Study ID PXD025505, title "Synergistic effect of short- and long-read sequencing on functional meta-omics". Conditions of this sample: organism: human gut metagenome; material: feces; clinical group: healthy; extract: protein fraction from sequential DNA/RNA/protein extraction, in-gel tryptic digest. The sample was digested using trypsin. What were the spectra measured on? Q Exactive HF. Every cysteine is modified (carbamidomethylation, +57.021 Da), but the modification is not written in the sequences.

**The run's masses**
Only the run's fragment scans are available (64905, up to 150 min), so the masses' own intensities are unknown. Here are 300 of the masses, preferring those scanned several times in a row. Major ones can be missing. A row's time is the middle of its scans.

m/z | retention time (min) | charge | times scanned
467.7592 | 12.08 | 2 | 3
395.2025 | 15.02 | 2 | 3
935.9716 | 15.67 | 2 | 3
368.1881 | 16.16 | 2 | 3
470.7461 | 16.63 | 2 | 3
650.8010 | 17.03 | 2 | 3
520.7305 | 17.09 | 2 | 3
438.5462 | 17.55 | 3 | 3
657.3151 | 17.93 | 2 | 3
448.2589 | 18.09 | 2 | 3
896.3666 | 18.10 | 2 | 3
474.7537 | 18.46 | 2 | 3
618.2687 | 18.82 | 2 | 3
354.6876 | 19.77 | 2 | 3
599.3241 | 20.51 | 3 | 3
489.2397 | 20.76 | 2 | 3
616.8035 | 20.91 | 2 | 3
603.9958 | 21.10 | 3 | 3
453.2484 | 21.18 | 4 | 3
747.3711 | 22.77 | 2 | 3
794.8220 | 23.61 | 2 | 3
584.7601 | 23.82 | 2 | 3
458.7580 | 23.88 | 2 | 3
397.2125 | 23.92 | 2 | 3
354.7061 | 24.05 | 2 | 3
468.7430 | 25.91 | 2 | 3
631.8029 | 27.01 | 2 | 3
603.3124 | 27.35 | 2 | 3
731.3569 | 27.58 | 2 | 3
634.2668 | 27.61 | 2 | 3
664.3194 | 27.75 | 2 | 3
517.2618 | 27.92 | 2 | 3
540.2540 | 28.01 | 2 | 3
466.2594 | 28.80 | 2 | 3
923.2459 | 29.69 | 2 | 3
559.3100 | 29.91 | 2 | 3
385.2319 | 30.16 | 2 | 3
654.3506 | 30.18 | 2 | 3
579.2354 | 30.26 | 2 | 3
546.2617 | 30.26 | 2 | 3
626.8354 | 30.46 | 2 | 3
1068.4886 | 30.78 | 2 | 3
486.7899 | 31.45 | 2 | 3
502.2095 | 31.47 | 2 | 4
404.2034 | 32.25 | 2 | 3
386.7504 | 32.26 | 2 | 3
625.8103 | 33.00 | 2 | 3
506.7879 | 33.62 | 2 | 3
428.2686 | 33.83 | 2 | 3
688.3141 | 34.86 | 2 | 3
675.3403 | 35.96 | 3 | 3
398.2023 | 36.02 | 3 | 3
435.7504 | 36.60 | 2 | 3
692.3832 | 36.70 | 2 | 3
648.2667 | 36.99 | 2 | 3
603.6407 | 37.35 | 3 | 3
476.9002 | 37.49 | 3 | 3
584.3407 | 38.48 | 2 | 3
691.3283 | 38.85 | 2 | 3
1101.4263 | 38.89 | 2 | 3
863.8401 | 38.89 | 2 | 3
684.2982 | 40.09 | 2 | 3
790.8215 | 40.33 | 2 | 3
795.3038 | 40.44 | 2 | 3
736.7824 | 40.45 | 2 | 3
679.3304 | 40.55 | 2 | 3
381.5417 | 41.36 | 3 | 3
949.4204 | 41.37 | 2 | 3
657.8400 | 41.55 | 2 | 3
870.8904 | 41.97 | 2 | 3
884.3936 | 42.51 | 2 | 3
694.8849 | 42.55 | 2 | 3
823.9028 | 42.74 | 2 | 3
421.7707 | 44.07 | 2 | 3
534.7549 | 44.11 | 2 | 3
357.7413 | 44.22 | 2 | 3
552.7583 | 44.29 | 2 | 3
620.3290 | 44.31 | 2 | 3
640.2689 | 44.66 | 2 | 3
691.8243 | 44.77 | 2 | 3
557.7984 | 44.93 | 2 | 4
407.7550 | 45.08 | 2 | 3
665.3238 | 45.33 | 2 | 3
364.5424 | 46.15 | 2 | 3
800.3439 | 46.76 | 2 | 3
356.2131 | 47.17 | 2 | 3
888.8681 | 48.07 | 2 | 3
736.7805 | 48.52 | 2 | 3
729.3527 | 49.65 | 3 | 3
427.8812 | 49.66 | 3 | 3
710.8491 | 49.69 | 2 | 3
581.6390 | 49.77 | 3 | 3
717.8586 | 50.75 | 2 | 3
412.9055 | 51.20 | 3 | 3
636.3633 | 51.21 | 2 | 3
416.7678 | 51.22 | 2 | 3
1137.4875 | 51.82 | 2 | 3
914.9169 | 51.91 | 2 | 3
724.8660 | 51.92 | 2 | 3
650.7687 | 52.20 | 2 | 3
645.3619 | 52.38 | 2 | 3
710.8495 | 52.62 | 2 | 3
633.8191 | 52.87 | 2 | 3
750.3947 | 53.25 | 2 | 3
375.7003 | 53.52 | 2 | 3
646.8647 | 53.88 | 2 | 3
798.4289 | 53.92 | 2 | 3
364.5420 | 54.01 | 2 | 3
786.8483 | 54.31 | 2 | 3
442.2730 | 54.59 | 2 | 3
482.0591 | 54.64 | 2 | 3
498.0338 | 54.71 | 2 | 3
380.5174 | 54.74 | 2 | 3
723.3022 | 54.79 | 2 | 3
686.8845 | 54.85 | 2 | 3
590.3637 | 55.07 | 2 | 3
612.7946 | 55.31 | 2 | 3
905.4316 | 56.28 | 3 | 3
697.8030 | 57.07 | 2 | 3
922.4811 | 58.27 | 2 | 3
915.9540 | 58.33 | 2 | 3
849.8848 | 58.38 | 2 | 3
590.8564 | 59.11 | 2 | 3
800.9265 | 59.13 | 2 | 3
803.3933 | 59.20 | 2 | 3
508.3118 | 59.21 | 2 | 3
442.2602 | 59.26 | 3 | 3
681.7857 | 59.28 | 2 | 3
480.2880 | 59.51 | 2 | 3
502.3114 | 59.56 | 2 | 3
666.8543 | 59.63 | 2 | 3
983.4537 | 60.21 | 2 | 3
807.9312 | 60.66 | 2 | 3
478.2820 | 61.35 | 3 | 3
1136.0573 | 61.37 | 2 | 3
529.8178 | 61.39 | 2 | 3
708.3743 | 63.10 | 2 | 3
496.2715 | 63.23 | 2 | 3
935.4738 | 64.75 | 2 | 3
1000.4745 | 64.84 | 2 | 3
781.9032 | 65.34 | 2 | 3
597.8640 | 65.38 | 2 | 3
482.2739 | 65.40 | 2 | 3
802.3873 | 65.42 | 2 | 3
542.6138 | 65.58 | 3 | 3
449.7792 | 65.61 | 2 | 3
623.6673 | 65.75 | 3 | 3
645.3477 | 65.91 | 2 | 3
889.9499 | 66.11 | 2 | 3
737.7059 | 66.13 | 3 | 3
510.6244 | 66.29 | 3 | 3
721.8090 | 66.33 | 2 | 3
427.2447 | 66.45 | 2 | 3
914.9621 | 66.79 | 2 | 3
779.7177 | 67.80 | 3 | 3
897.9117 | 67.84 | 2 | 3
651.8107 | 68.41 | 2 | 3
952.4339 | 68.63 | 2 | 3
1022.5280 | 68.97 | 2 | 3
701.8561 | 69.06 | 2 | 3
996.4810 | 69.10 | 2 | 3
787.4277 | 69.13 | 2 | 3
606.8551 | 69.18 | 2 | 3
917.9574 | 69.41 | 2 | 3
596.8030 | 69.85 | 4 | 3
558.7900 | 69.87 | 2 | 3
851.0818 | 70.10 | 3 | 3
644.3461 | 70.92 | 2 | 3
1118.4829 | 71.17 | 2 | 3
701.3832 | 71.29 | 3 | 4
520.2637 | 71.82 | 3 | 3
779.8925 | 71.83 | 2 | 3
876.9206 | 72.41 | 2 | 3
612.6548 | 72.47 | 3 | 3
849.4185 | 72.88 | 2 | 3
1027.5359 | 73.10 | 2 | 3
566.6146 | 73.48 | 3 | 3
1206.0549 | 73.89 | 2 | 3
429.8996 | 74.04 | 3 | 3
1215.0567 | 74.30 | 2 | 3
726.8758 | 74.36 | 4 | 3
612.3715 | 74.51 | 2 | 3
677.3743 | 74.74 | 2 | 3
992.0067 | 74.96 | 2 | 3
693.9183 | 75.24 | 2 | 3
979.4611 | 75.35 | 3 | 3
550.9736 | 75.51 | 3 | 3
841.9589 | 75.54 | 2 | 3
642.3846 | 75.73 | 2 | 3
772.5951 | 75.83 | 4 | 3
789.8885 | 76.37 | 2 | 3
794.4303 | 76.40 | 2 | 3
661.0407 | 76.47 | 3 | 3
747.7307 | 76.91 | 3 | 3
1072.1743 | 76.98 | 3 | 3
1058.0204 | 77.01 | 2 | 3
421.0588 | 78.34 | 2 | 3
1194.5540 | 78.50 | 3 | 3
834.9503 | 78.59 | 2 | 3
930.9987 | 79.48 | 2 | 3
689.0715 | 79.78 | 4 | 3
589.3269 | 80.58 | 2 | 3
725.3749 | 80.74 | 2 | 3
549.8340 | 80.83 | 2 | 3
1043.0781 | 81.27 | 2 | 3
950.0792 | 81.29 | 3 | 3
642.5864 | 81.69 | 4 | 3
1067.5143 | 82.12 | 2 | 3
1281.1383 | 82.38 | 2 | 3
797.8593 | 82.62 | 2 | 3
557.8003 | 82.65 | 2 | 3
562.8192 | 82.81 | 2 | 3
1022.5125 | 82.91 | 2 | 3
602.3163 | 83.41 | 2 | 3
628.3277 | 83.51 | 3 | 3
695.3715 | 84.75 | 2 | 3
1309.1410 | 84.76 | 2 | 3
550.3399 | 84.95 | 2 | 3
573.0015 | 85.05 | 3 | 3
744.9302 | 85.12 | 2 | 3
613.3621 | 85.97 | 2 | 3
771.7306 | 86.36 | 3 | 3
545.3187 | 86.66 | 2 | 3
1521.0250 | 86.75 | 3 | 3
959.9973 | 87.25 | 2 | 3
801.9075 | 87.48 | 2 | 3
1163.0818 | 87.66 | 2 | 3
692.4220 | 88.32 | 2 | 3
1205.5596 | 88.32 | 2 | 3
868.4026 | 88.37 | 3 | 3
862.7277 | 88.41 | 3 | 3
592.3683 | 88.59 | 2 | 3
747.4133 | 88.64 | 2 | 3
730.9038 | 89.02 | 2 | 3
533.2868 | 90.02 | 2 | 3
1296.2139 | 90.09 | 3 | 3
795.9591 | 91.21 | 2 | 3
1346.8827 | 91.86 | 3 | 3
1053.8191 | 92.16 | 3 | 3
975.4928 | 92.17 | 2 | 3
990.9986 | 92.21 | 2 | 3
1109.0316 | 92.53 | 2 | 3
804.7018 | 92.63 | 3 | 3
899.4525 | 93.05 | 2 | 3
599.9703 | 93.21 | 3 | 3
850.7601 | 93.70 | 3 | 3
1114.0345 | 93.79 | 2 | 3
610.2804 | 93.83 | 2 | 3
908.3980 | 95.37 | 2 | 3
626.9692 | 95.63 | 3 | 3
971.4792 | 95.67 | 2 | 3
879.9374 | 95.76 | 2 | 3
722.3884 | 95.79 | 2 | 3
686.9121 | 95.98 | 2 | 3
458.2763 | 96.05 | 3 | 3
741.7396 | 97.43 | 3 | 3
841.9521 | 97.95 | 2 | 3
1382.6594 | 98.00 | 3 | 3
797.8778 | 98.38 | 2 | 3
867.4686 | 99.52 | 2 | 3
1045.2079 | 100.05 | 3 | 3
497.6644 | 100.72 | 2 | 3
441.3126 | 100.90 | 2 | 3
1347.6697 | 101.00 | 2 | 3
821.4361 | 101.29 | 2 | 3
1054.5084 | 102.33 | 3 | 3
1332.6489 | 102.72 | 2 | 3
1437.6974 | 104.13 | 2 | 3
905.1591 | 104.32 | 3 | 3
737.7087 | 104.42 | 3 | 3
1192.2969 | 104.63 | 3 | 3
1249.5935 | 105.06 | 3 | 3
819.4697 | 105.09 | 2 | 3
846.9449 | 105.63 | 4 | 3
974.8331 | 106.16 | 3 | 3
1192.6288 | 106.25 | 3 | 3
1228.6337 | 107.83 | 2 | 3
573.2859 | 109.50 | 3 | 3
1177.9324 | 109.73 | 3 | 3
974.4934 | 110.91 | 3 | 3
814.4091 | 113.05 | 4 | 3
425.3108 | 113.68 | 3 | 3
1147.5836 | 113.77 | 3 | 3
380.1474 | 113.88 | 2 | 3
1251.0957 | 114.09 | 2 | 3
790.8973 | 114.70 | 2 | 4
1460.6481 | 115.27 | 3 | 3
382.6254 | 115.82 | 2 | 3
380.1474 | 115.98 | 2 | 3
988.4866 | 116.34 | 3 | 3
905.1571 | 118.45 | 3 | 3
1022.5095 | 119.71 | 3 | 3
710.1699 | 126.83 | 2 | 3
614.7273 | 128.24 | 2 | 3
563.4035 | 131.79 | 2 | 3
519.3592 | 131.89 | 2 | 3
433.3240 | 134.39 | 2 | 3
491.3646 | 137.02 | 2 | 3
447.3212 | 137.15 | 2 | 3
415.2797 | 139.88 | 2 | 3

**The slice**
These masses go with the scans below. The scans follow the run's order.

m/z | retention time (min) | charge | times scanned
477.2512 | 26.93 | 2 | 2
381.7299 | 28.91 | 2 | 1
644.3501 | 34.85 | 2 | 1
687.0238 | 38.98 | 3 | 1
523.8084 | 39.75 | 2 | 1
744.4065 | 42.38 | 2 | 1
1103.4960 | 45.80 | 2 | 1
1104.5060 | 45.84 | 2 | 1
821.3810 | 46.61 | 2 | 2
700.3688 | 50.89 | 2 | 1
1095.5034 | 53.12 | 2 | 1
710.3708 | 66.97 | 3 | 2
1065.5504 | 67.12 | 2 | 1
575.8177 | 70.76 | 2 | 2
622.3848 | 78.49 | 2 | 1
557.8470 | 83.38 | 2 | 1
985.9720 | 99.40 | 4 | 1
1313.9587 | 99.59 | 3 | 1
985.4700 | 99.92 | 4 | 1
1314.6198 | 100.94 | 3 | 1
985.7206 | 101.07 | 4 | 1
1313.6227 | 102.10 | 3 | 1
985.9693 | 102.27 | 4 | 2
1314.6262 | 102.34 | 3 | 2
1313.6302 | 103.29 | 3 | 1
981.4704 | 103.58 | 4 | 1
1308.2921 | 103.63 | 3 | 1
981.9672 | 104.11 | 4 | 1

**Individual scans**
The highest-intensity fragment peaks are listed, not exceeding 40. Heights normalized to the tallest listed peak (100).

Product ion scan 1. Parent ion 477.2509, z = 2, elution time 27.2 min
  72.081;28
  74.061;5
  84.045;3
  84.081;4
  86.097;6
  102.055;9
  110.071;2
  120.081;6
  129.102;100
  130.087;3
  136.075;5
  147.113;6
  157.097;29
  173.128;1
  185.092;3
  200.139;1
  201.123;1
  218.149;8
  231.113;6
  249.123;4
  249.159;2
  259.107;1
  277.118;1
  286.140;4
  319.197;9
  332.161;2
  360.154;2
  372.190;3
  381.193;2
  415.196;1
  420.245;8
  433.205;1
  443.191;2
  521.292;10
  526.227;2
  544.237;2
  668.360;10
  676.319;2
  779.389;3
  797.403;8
Rank 1: GVEARHER
Match confidence: 55%
Could also be: anything else, 45%
Fragment matches: 72.081 immonium V, 84.045 immonium E-H2O, 102.055 immonium E, 110.071 immonium H, 129.102 a2, 157.097 b2, 286.140 b3, 381.193 b7-H2O++, 668.360 y5, 797.403 y6

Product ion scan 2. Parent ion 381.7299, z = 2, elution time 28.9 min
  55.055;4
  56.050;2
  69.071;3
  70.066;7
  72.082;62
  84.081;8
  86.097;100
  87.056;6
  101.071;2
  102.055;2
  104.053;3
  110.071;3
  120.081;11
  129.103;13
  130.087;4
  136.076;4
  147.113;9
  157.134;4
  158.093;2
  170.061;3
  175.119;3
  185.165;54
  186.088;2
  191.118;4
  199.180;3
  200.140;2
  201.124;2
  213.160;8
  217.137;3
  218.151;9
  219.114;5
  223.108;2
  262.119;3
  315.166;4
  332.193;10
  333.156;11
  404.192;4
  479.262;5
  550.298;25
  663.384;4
Rank 1: VIAFNAK
Match confidence: 99%
Fragment matches: 72.082 immonium V, 84.081 immonium K-NH3, 86.097 immonium L/I, 87.056 immonium N, 120.081 immonium F, 129.103 y1-H2O, 130.087 y1-NH3, 147.113 y1, 158.093 internal-NA-CO, 185.165 a2, 186.088 internal-NA, 191.118 internal-AF-CO, 200.140 y2-H2O, 201.124 y2-NH3, 213.160 b2, 218.151 y2, 219.114 internal-AF, 262.119 internal-FN, 315.166 y3-NH3, 332.193 y3, 333.156 internal-AFN, 404.192 internal-AFNA, 479.262 y4, 550.298 y5, 663.384 y6

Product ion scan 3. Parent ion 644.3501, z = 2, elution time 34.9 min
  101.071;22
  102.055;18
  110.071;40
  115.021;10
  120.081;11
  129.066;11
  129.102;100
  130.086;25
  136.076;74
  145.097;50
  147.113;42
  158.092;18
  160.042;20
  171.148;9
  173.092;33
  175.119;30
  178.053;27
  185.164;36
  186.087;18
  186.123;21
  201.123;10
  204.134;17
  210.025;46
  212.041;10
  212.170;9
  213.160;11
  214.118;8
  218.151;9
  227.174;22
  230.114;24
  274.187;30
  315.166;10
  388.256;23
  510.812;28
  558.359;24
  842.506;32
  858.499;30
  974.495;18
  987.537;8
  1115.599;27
Rank 1: TAGAESNVAVGLAK
Match confidence: 99%
Fragment matches: 102.055 immonium E, 129.102 y1-H2O, 130.086 y1-NH3, 145.097 a2, 147.113 y1, 173.092 b2, 201.123 y2-NH3, 218.151 y2, 230.114 b3, 388.256 y4, 558.359 y6, 858.499 y9, 987.537 y10, 1115.599 y12

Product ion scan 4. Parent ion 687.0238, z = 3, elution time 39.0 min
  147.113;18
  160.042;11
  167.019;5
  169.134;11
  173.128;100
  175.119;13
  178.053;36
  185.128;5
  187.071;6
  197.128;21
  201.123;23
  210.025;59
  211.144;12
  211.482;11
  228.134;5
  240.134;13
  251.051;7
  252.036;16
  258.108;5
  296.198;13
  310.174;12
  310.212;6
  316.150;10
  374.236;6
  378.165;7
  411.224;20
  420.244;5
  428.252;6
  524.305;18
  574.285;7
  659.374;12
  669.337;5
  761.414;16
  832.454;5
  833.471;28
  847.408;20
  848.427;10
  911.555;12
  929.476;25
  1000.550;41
Rank 1: TVDAATQDQKPAAPMISSVK via the M+1 peak
Match confidence: 90%
Fragment matches: 147.113 y1, 173.128 a2, 201.123 b2, 240.134 internal-PAA, 258.108 internal-DAA, 316.150 b3, 420.244 y4, 761.414 y7, 832.454 y8, 929.476 y18++, 1000.550 y10

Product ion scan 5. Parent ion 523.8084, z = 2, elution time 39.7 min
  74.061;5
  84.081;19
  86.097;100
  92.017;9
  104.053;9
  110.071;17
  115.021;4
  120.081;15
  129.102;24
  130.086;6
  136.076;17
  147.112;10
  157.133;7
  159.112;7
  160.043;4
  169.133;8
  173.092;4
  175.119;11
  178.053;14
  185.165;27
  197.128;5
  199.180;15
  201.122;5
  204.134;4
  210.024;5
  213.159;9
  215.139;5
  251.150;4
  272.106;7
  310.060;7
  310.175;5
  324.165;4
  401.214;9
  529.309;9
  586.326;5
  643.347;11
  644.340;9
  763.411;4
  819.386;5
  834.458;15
Rank 1: VIASVTESLK
Match confidence: 90%
Fragment matches: 74.061 immonium T, 84.081 immonium K-NH3, 86.097 immonium L/I, 129.102 y1-H2O, 130.086 y1-NH3, 147.112 y1, 185.165 a2, 213.159 b2, 763.411 y7, 834.458 y8

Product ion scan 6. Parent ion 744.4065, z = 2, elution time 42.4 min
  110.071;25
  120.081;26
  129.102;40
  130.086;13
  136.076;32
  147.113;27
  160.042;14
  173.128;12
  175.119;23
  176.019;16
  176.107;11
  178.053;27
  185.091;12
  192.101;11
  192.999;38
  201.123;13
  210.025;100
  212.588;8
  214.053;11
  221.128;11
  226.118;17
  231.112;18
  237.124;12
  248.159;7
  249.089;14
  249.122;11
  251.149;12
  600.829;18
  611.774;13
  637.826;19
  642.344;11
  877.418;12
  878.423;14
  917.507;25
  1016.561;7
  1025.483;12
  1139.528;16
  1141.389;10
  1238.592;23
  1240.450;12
Rank 1: VSTPSVGGSQNIITK
Match confidence: 90%
Fragment matches: 129.102 y1-H2O, 130.086 y1-NH3, 147.113 y1, 248.159 y2, 600.829 y12++, 642.344 y13-H2O++, 917.507 y9, 1016.561 y10

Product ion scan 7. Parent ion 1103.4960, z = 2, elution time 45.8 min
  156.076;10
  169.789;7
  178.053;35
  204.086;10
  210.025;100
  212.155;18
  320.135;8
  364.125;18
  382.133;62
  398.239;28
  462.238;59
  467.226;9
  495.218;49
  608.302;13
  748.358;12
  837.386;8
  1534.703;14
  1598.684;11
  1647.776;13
Rank 1: EDHIISAASCTTNCLAPM[Oxidation]AK
Match confidence: 60%
Could also be: anything else, 40%
Fragment matches: 364.125 b3-H2O, 382.133 b3, 398.239 y4-CH4SO, 462.238 y4, 467.226 a4, 495.218 b4, 608.302 b5, 748.358 b7-H2O, 1534.703 y15-CH4SO, 1598.684 y15, 1647.776 y16-CH4SO

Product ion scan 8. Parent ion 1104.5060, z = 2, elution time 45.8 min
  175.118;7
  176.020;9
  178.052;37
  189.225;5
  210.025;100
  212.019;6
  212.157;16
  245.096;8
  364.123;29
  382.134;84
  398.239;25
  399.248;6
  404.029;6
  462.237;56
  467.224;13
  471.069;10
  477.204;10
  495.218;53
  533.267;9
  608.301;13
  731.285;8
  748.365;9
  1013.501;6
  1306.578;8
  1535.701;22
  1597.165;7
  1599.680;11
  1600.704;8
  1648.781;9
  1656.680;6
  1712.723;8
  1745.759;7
Rank 1: EDHIISAASCTTNCLAPM[Oxidation]AK via the M+2 peak
Match confidence: 75%
Could also be: EDHIISAASCTTN[Deamidated]CLAPM[Oxidation]AK via the M+1 peak, 15%
The 1 Da shift has two readings: isotope or deamidation.
Fragment matches for the leading candidate: 245.096 internal-PM[Oxidation], 364.123 b3-H2O, 382.134 b3, 398.239 y4-CH4SO, 462.237 y4, 467.224 a4, 477.204 b4-H2O, 495.218 b4, 533.267 y5, 608.301 b5, 748.365 b7-H2O, 1656.680 b15-NH3

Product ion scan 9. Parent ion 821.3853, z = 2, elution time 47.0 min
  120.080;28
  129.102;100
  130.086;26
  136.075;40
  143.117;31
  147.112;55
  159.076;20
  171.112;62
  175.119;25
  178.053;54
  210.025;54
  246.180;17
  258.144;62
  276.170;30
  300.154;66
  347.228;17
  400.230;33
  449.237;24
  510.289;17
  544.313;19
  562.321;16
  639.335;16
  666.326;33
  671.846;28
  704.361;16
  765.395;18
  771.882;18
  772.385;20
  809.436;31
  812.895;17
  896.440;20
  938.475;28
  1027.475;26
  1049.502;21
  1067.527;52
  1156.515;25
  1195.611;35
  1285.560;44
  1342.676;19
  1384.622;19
Rank 1: SAVVEEMMVHEGPAR
Match confidence: 90%
Fragment matches: 159.076 b2, 175.119 y1, 258.144 b3, 400.230 y4, 666.326 y6, 765.395 y7, 896.440 y8, 1027.475 y9, 1156.515 y10, 1285.560 y11, 1384.622 y12

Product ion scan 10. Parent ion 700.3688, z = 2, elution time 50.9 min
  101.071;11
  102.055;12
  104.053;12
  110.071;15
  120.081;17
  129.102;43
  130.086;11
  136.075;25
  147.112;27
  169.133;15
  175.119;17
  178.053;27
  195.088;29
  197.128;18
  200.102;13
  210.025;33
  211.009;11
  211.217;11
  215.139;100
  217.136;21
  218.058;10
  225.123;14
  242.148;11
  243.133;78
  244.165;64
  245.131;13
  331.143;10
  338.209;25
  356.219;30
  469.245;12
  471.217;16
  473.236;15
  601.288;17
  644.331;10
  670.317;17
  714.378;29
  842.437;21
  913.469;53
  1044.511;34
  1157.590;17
Rank 1: EILMAQIQNDPK
Match confidence: 99%
Fragment matches: 101.071 immonium Q, 102.055 a1, 104.053 immonium M, 129.102 y1-H2O, 130.086 y1-NH3, 147.112 y1, 200.102 internal-AQ, 215.139 a2, 217.136 internal-LM-CO, 225.123 b2-H2O, 242.148 internal-QI, 243.133 b2, 244.165 y2, 245.131 internal-LM, 331.143 internal-MAQ, 338.209 b3-H2O, 356.219 b3, 469.245 b4-H2O, 471.217 internal-IQND, 473.236 y4, 601.288 y5, 714.378 y6, 842.437 y7, 913.469 y8, 1044.511 y9, 1157.590 y10

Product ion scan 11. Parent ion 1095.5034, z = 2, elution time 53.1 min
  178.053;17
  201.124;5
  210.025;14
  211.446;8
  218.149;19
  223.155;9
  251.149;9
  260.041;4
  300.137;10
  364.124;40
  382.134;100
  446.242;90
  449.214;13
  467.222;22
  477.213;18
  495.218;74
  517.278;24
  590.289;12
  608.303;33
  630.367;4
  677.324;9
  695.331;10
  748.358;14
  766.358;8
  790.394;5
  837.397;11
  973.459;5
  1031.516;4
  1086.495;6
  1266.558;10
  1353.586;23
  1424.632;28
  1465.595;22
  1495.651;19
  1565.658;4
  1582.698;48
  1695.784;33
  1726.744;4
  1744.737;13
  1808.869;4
Rank 1: EDHIISAASCTTNCLAPMAK
Match confidence: 99%
Fragment matches: 201.124 y2-NH3, 218.149 y2, 223.155 internal-HI-CO, 251.149 internal-HI, 300.137 internal-APM, 364.124 b3-H2O, 382.134 b3, 446.242 y4, 467.222 a4, 477.213 b4-H2O, 495.218 b4, 517.278 y5, 590.289 b5-H2O, 608.303 b5, 630.367 y6, 677.324 b6-H2O, 695.331 b6, 748.358 b7-H2O, 766.358 b7, 790.394 y7, 837.397 b8, 973.459 y18++, 1086.495 prec-H2O++, 1266.558 y11, 1353.586 y12, 1424.632 y13, 1495.651 y14, 1565.658 y15-NH3, 1582.698 y15, 1695.784 y16, 1726.744 b16-H2O, 1744.737 b16, 1808.869 y17

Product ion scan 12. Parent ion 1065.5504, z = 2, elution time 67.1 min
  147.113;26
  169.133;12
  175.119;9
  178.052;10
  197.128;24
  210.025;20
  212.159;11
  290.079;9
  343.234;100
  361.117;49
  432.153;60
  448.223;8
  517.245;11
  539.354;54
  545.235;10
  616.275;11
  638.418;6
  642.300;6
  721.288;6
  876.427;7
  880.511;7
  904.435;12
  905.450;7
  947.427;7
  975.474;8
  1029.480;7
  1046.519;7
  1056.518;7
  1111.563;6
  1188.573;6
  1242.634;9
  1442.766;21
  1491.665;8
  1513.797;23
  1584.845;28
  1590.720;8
Rank 1: CEAAIAAGKFDDEIVPVPVK via the M+1 peak
Match confidence: 99%
Fragment matches: 147.113 y1, 169.133 internal-VP-CO, 197.128 internal-VP, 290.079 b2, 343.234 y3, 361.117 b3, 432.153 b4, 517.245 a5, 539.354 y5, 545.235 b5, 616.275 b6, 638.418 y6, 1056.518 prec-NH3++, 1442.766 y13, 1491.665 b14, 1513.797 y14, 1584.845 y15, 1590.720 b15

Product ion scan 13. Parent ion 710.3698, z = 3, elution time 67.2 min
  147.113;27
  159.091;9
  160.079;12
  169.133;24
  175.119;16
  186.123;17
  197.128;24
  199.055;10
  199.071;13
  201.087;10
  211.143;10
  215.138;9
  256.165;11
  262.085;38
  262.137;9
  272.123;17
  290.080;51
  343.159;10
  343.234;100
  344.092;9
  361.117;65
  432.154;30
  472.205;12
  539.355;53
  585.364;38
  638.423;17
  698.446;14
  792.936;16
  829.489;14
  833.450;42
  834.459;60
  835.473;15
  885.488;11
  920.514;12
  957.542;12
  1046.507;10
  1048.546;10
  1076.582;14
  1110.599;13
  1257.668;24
Rank 1: CEAAIAAGKFDDEIVPVPVK
Match confidence: 99%
Fragment matches: 147.113 y1, 169.133 internal-VP-CO, 186.123 internal-GK, 197.128 internal-VP, 201.087 internal-EA, 256.165 internal-AAI, 262.085 a2, 272.123 internal-EAA, 290.080 b2, 343.234 y3, 361.117 b3, 432.154 b4, 539.355 y5, 638.423 y6, 792.936 y15++, 920.514 y18++, 1110.599 y10, 1257.668 y11

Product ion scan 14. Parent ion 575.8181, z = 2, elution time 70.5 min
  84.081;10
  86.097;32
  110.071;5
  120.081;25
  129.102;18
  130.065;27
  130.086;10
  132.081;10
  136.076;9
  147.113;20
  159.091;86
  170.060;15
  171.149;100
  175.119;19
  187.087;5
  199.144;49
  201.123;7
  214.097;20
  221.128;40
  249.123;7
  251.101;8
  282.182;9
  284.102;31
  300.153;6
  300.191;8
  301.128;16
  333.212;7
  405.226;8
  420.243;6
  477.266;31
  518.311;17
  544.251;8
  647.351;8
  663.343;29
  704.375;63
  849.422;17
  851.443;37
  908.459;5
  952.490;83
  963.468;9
Rank 1: VVTFGELMVR
Match confidence: 99%
Fragment matches: 86.097 immonium L/I, 120.081 immonium F, 171.149 a2, 175.119 y1, 199.144 b2, 201.123 internal-VT, 221.128 internal-TF-CO, 249.123 internal-TF, 282.182 b3-H2O, 300.153 internal-GEL, 300.191 b3, 405.226 y3, 518.311 y4, 647.351 y5, 704.375 y6, 851.443 y7, 952.490 y8
Probable co-eluting peptide: WNWWGSSVK/2 at m/z 575.28, with 147.113 y1, 301.128 b2, 333.212 y3, 420.243 y4, 477.266 y5, 663.343 y6, 849.422 y7, 963.468 y8

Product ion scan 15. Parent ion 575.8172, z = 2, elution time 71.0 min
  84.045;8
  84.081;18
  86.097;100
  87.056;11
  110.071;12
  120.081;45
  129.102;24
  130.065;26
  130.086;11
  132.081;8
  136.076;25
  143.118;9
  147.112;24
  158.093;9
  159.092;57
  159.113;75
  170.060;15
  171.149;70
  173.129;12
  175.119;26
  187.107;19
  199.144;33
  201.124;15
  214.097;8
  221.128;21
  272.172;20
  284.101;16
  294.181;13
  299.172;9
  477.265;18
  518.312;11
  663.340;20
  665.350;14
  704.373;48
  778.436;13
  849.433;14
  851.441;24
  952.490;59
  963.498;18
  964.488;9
The same precursor as scan 14. Shared peaks include scan 14's b2, y1, y4, y6, y7 and y8.
Rank 1: VVTFGELMVR
Match confidence: 90%
Fragment matches: 84.045 immonium E-H2O, 86.097 immonium L/I, 120.081 immonium F, 158.093 y1-NH3, 171.149 a2, 173.129 internal-VT-CO, 175.119 y1, 199.144 b2, 201.124 internal-VT, 518.312 y4, 704.373 y6, 851.441 y7, 952.490 y8

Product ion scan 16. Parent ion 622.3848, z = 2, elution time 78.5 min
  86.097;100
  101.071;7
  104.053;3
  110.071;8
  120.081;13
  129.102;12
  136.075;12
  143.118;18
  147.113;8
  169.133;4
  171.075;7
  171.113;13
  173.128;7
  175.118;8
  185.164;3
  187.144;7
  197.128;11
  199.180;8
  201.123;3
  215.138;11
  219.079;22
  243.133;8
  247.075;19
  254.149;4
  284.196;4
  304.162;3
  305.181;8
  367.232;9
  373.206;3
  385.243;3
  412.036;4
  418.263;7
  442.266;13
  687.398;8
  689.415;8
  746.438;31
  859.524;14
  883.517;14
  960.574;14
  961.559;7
Rank 1: GILTLGGTILGTK
Match confidence: 99%
Fragment matches: 86.097 immonium L/I, 129.102 y1-H2O, 143.118 a2, 147.113 y1, 171.113 b2, 187.144 internal-LT-CO, 197.128 internal-LT-H2O, 215.138 internal-LT, 284.196 b3, 305.181 y3, 367.232 b4-H2O, 385.243 b4, 418.263 y4, 689.415 y7, 746.438 y8, 859.524 y9, 960.574 y10

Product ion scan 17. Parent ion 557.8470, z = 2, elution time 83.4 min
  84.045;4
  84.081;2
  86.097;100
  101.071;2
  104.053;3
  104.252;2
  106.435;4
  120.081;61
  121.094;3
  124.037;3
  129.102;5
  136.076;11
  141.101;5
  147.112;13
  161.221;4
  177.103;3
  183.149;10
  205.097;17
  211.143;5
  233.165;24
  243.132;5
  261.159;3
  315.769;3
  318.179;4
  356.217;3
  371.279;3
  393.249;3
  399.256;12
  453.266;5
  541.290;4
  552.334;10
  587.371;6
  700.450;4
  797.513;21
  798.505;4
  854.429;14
Rank 1: FGLPIIEVVK
Match confidence: 98%
Fragment matches: 84.045 immonium E-H2O, 84.081 immonium K-NH3, 86.097 immonium L/I, 120.081 immonium F, 129.102 y1-H2O, 147.112 y1, 177.103 a2, 183.149 internal-LP-CO, 205.097 b2, 211.143 internal-LP, 243.132 internal-IE, 318.179 b3, 356.217 internal-IIE, 399.256 y7++, 453.266 internal-PIIE, 552.334 internal-PIIEV, 587.371 y5, 700.450 y6, 797.513 y7

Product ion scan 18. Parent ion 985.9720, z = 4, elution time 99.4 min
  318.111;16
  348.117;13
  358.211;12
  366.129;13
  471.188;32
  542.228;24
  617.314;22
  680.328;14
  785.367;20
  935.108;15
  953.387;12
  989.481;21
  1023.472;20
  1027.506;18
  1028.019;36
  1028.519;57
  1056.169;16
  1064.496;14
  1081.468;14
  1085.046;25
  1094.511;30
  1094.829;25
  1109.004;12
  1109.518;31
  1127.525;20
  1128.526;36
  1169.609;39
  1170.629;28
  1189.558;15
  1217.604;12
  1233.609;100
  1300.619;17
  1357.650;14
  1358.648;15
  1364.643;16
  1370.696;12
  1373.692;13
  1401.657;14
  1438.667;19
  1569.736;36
Rank 1: ELMDAVDSYIPNPDREEDKPFLMPIEDVM[Oxidation]TISGR via the M+2 peak
Match confidence: 60%
Could also be: anything else, 40%
Fragment matches: 318.111 internal-MDA, 348.117 internal-DSY-H2O, 358.211 internal-PFL, 366.129 internal-DSY, 471.188 b4-H2O, 542.228 b5-H2O, 617.314 y11++, 680.328 y6, 935.108 b24+++, 1023.472 y9, 1109.518 b19++, 1169.609 y11-CH4SO, 1233.609 y11, 1364.643 y12, 1401.657 y24++

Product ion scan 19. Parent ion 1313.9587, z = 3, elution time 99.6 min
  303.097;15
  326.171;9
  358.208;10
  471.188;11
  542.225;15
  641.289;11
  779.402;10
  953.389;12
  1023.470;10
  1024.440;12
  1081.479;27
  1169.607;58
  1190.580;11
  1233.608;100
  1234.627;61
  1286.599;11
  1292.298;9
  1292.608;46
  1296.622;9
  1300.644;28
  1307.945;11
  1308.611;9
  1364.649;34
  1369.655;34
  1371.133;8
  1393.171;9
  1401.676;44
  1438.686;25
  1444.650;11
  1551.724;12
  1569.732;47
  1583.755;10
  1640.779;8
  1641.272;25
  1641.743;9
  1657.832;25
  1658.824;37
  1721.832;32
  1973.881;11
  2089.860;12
Rank 1: ELMDAVDSYIPNPDREEDKPFLMPIEDVM[Oxidation]TISGR via the M+1 peak
Match confidence: 60%
Could also be: anything else, 40%
Fragment matches: 358.208 internal-PFL, 471.188 b4-H2O, 542.225 b5-H2O, 641.289 b6-H2O, 779.402 y7, 1023.470 y9, 1024.440 b9, 1169.607 y11-CH4SO, 1233.608 y11, 1300.644 y12-CH4SO, 1307.945 prec-NH3+++, 1364.649 y12, 1393.171 b24-H2O++, 1401.676 y24++, 1640.779 y28++, 1641.272 y28++ iso1, 1721.832 y15

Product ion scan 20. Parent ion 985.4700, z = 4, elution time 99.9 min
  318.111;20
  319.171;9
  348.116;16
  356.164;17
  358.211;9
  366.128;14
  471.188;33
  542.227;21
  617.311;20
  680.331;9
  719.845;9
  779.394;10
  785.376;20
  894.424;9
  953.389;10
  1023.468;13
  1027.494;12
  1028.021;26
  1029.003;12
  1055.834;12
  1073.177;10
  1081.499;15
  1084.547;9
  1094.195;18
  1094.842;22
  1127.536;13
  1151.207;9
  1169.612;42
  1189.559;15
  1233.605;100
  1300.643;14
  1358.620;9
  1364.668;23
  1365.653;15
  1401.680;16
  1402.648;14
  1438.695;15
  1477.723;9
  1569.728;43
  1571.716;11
Rank 1: ELMDAVDSYIPNPDREEDKPFLMPIEDVM[Oxidation]TISGR
Match confidence: 90%
Fragment matches: 318.111 internal-MDA, 319.171 y3, 348.116 internal-DSY-H2O, 356.164 b3-H2O, 358.211 internal-PFL, 366.128 internal-DSY, 471.188 b4-H2O, 542.227 b5-H2O, 617.311 y11++, 680.331 y6, 779.394 y7, 894.424 y8, 1023.468 y9, 1055.834 y27+++, 1094.195 y28+++, 1169.612 y11-CH4SO, 1233.605 y11, 1300.643 y12-CH4SO, 1364.668 y12, 1401.680 y24++, 1477.723 y13, 1571.716 b27-H2O++

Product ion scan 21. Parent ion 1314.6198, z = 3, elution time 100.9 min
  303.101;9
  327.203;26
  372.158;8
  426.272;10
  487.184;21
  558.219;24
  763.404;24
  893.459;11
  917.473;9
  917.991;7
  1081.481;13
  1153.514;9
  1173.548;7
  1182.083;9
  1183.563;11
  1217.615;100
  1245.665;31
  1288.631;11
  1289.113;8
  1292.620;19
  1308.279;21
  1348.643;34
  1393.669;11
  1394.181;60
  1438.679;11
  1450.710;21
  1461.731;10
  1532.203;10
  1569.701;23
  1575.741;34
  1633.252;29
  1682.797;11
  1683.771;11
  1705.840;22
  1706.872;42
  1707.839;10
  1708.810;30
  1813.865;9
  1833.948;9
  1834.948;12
Rank 1: ELM[Oxidation]DAVDSYIPN[Deamidated]PDREEDKPFLMPIEDVMTISGR via the M+2 peak
Match confidence: 90%
Fragment matches: 372.158 b3-H2O, 487.184 b4-H2O, 558.219 b5-H2O, 763.404 y7, 917.473 y16++, 1153.514 b10, 1173.548 y20-NH3++, 1182.083 y20++, 1217.615 y11, 1308.279 prec-NH3+++, 1348.643 y12, 1394.181 y24++, 1450.710 y25++, 1461.731 y13, 1532.203 y26++, 1575.741 y27++, 1633.252 y28++, 1682.797 y29++, 1705.840 y15, 1833.948 y16, 1834.948 y16 iso1

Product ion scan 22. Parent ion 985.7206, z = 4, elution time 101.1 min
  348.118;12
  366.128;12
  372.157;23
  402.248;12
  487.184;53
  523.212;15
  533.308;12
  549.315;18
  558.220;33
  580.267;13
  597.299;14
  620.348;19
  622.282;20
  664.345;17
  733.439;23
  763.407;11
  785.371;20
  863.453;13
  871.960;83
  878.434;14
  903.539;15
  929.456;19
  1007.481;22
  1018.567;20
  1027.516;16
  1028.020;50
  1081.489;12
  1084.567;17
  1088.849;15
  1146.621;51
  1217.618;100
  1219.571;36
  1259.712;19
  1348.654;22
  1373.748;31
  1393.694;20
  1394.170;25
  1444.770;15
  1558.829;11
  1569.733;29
Rank 1: ELM[Oxidation]DAVDSYIPNPDREEDKPFLMPIEDVMTISGR via the M+1 peak
Match confidence: 25%
Could also be: ELM[Oxidation]DAVDSYIPN[Deamidated]PDREEDKPFLMPIEDVMTISGR, 10%; anything else, 65%
Fragment matches for the leading candidate: 348.118 internal-DSY-H2O, 366.128 internal-DSY, 372.157 b3-H2O, 487.184 b4-H2O, 533.308 y5, 558.220 b5-H2O, 664.345 y6, 763.407 y7, 878.434 y8, 929.456 y24+++, 1007.481 y9, 1088.849 y28+++, 1217.618 y11, 1348.654 y12, 1393.694 y24++

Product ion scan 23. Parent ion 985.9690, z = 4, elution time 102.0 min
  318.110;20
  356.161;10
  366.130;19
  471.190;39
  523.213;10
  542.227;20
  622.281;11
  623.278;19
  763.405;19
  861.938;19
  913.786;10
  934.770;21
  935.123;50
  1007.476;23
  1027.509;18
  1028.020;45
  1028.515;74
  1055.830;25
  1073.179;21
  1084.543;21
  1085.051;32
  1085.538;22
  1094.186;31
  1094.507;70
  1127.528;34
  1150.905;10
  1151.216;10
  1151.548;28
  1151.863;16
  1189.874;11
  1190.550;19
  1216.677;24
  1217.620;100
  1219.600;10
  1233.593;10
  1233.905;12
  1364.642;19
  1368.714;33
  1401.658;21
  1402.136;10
Rank 1: ELMDAVDSYIPNPDREEDKPFLM[Oxidation]PIEDVMTISGR via the M+2 peak
Match confidence: 55%
Could also be: anything else, 45%
Fragment matches: 318.110 internal-MDA, 356.161 b3-H2O, 471.190 b4-H2O, 542.227 b5-H2O, 763.405 y7, 934.770 y24+++, 1007.476 y9, 1055.830 y27+++, 1094.186 y28+++, 1150.905 y30+++, 1217.620 y11, 1364.642 y12, 1401.658 y24++

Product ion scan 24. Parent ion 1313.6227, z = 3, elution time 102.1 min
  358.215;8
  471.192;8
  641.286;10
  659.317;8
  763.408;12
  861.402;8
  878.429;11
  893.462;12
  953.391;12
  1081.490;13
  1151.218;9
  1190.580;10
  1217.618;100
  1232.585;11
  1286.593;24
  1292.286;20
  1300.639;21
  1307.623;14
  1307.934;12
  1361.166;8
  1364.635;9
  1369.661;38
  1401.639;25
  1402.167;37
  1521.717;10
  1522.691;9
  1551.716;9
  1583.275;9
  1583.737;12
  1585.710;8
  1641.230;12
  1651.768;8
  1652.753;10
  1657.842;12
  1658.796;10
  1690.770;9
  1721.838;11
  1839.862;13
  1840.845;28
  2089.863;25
Rank 1: ELMDAVDSYIPNPDREEDKPFLM[Oxidation]PIEDVMTISGR
Match confidence: 60%
Could also be: anything else, 40%
Fragment matches: 471.192 b4-H2O, 641.286 b6-H2O, 659.317 b6, 763.408 y7, 861.402 y8-NH3, 878.429 y8, 1217.618 y11, 1300.639 y12-CH4SO, 1307.623 prec-H2O+++, 1307.934 prec-NH3+++, 1364.635 y12, 1401.639 b24-NH3++, 1522.691 b26-NH3++, 1583.275 y27++, 1657.842 y15-CH4SO, 1721.838 y15, 1839.862 y32-H2O++, 2089.863 b18

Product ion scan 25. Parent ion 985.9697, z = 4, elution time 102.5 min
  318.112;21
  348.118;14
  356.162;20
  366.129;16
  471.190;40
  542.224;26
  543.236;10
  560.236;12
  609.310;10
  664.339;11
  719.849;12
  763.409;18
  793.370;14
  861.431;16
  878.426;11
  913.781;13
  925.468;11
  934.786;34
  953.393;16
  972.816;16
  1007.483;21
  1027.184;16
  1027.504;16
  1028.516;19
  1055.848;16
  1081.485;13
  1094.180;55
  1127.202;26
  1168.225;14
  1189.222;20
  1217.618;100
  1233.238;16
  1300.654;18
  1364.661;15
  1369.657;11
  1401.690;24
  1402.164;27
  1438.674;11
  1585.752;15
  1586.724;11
Rank 1: ELMDAVDSYIPNPDREEDKPFLM[Oxidation]PIEDVMTISGR via the M+2 peak
Match confidence: 60%
Could also be: ELMDAVDSYIPN[Deamidated]PDREEDKPFLM[Oxidation]PIEDVMTISGR via the M+1 peak, 30%
The 1 Da shift has two readings: isotope or deamidation.
Fragment matches for the leading candidate: 318.112 internal-MDA, 348.118 internal-DSY-H2O, 356.162 b3-H2O, 366.129 internal-DSY, 471.190 b4-H2O, 542.224 b5-H2O, 560.236 b5, 609.310 y11++, 664.339 y6, 763.409 y7, 861.431 y15++, 878.426 y8, 925.468 y16++, 934.786 y24+++, 1007.483 y9, 1055.848 y27+++, 1094.180 y28+++, 1127.202 y29+++, 1189.222 y31+++, 1217.618 y11, 1300.654 y12-CH4SO, 1364.661 y12, 1401.690 y24++

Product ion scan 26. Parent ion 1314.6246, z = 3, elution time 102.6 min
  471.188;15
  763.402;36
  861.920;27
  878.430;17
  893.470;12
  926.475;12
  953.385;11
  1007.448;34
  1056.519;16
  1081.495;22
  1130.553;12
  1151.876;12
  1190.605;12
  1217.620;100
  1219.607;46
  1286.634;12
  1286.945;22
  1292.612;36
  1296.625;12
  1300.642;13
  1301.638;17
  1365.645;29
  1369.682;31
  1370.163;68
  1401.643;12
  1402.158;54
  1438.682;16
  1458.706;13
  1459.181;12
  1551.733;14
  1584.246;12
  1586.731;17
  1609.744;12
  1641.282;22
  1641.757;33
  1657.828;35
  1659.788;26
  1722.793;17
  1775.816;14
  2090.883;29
Rank 1: ELMDAVDSYIPN[Deamidated]PDREEDKPFLM[Oxidation]PIEDVMTISGR via the M+2 peak
Match confidence: 60%
Could also be: anything else, 40%
Fragment matches: 471.188 b4-H2O, 763.402 y7, 878.430 y8, 1217.620 y11, 1292.612 prec-CH4SO+++, 1370.163 y24-CH4SO++, 1401.643 b24-H2O++, 1402.158 y24++, 1458.706 y25++, 1641.282 y28++, 2090.883 b18

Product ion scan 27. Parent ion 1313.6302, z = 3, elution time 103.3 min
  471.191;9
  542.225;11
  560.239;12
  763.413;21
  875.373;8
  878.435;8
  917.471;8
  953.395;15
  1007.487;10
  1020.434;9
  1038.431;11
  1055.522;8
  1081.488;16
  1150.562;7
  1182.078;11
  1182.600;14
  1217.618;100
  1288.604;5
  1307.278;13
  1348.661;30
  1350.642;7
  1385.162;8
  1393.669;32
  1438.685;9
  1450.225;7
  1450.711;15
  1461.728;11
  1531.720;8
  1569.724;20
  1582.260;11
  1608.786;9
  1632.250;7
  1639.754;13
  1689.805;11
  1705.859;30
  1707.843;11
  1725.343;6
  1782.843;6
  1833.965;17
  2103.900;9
Rank 1: ELM[Oxidation]DAVDSYIPNPDREEDKPFLMPIEDVMTISGR
Match confidence: 90%
Fragment matches: 763.413 y7, 878.435 y8, 917.471 y16++, 1007.487 y9, 1182.078 y20++, 1217.618 y11, 1348.661 y12, 1385.162 y24-NH3++, 1393.669 y24++, 1450.225 y25++, 1461.728 y13, 1608.786 y14, 1705.859 y15, 1833.965 y16

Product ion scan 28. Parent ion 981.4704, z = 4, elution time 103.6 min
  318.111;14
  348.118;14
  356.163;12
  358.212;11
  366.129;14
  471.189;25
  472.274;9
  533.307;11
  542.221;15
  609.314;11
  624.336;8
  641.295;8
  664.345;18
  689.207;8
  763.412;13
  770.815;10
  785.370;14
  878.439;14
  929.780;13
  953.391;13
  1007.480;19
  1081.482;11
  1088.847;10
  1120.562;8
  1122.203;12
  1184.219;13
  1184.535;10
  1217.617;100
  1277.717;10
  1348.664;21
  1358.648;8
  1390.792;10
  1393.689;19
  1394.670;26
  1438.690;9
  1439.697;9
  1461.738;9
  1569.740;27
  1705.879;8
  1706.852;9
Against scan 20, this peptide measures about 16.00 Da lighter. Moved by the same mass: scan 20's y6 to 664.345, y7 to 763.412, y8 to 878.439, y9 to 1007.480, y11 to 1217.617.
Rank 1: ELMDAVDSYIPNPDREEDKPFLMPIEDVMTISGR
Match confidence: 90%
Fragment matches: 318.111 internal-MDA, 348.118 internal-DSY-H2O, 356.163 b3-H2O, 358.212 internal-PFL, 366.129 internal-DSY, 471.189 b4-H2O, 533.307 y5, 542.221 b5-H2O, 609.314 y11++, 641.295 b6-H2O, 664.345 y6, 763.412 y7, 878.439 y8, 1007.480 y9, 1088.847 y28+++, 1120.562 y10, 1217.617 y11, 1348.664 y12, 1393.689 y24++, 1461.738 y13, 1705.879 y15

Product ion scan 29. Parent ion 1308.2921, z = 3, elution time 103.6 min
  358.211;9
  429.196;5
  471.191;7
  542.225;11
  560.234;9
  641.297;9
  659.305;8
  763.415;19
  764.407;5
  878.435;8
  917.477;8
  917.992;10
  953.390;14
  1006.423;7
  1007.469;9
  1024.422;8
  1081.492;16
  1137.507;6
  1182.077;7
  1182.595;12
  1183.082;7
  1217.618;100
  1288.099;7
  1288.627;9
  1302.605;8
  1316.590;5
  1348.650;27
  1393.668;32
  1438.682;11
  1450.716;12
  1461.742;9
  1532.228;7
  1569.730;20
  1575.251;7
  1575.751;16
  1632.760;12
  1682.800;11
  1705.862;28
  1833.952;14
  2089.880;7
Same neutral mass as scan 28, in a different charge state and at about the same time. The peaks in common include scan 28's y7, y8, y9, y11, y12, y13, y15 and y24++.
Rank 1: ELMDAVDSYIPNPDREEDKPFLMPIEDVMTISGR
Match confidence: 90%
Fragment matches: 358.211 internal-PFL, 471.191 b4-H2O, 542.225 b5-H2O, 560.234 b5, 641.297 b6-H2O, 659.305 b6, 763.415 y7, 878.435 y8, 917.477 y16++, 1006.423 b9-H2O, 1007.469 y9, 1024.422 b9, 1137.507 b10, 1182.077 y20++, 1217.618 y11, 1288.099 b22++, 1302.605 prec-NH3+++, 1348.650 y12, 1393.668 y24++, 1461.742 y13, 1575.251 y27++, 1575.751 y27++ iso1, 1632.760 y28++, 1705.862 y15, 1833.952 y16, 2089.880 b18

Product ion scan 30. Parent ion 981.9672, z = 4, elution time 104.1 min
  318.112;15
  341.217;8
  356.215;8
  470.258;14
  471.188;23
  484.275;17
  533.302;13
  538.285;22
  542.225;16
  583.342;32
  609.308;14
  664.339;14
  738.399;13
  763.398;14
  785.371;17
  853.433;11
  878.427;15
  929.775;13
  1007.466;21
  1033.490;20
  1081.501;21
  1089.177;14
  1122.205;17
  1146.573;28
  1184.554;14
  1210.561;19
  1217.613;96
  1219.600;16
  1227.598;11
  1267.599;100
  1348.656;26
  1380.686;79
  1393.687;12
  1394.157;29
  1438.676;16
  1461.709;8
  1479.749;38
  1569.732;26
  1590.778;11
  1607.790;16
Rank 1: ELMDAVDSYIPN[Deamidated]PDREEDKPFLMPIEDVMTISGR via the M+1 peak
Match confidence: 60%
Could also be: ELMDAVDSYIPNPDREEDKPFLMPIEDVMTISGR via the M+2 peak, 25%
The 1 Da shift has two readings: isotope or deamidation.
Fragment matches for the leading candidate: 318.112 internal-MDA, 471.188 b4-H2O, 533.302 y5, 542.225 b5-H2O, 609.308 y11++, 664.339 y6, 763.398 y7, 853.433 y15++, 878.427 y8, 929.775 y24+++, 1007.466 y9, 1089.177 y28+++, 1122.205 y29+++, 1217.613 y11, 1348.656 y12, 1394.157 y24++, 1461.709 y13, 1590.778 y14-H2O

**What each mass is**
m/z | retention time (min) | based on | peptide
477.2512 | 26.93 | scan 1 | GVEARHER (uncertain)
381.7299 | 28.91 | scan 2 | VIAFNAK
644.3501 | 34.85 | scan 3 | TAGAESNVAVGLAK
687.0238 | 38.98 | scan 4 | TVDAATQDQKPAAPMISSVK via the M+1 peak
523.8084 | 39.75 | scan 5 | VIASVTESLK
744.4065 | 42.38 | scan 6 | VSTPSVGGSQNIITK
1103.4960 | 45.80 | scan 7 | EDHIISAASCTTNCLAPM[Oxidation]AK (uncertain)
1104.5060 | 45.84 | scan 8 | EDHIISAASCTTNCLAPM[Oxidation]AK via the M+2 peak (uncertain)
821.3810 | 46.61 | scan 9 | SAVVEEMMVHEGPAR
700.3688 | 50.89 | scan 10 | EILMAQIQNDPK
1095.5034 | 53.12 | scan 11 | EDHIISAASCTTNCLAPMAK
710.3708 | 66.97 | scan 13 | CEAAIAAGKFDDEIVPVPVK
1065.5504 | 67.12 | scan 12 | CEAAIAAGKFDDEIVPVPVK via the M+1 peak
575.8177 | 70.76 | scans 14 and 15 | VVTFGELMVR
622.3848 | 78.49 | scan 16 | GILTLGGTILGTK
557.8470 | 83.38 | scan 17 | FGLPIIEVVK
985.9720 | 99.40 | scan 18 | ELMDAVDSYIPNPDREEDKPFLMPIEDVM[Oxidation]TISGR via the M+2 peak (uncertain)
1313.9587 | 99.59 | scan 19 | ELMDAVDSYIPNPDREEDKPFLMPIEDVM[Oxidation]TISGR via the M+1 peak (uncertain)
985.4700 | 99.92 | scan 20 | ELMDAVDSYIPNPDREEDKPFLMPIEDVM[Oxidation]TISGR
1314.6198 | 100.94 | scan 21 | ELM[Oxidation]DAVDSYIPN[Deamidated]PDREEDKPFLMPIEDVMTISGR via the M+2 peak
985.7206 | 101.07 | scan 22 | ELM[Oxidation]DAVDSYIPNPDREEDKPFLMPIEDVMTISGR via the M+1 peak (only a guess)
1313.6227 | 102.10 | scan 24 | ELMDAVDSYIPNPDREEDKPFLM[Oxidation]PIEDVMTISGR (uncertain)
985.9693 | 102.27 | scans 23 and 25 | ELMDAVDSYIPNPDREEDKPFLM[Oxidation]PIEDVMTISGR via the M+2 peak (uncertain)
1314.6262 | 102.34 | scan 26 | ELMDAVDSYIPN[Deamidated]PDREEDKPFLM[Oxidation]PIEDVMTISGR via the M+2 peak (uncertain)
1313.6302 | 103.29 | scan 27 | ELM[Oxidation]DAVDSYIPNPDREEDKPFLMPIEDVMTISGR
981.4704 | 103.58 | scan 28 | ELMDAVDSYIPNPDREEDKPFLMPIEDVMTISGR
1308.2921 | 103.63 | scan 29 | ELMDAVDSYIPNPDREEDKPFLMPIEDVMTISGR
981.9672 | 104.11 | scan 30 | ELMDAVDSYIPN[Deamidated]PDREEDKPFLMPIEDVMTISGR via the M+1 peak (uncertain)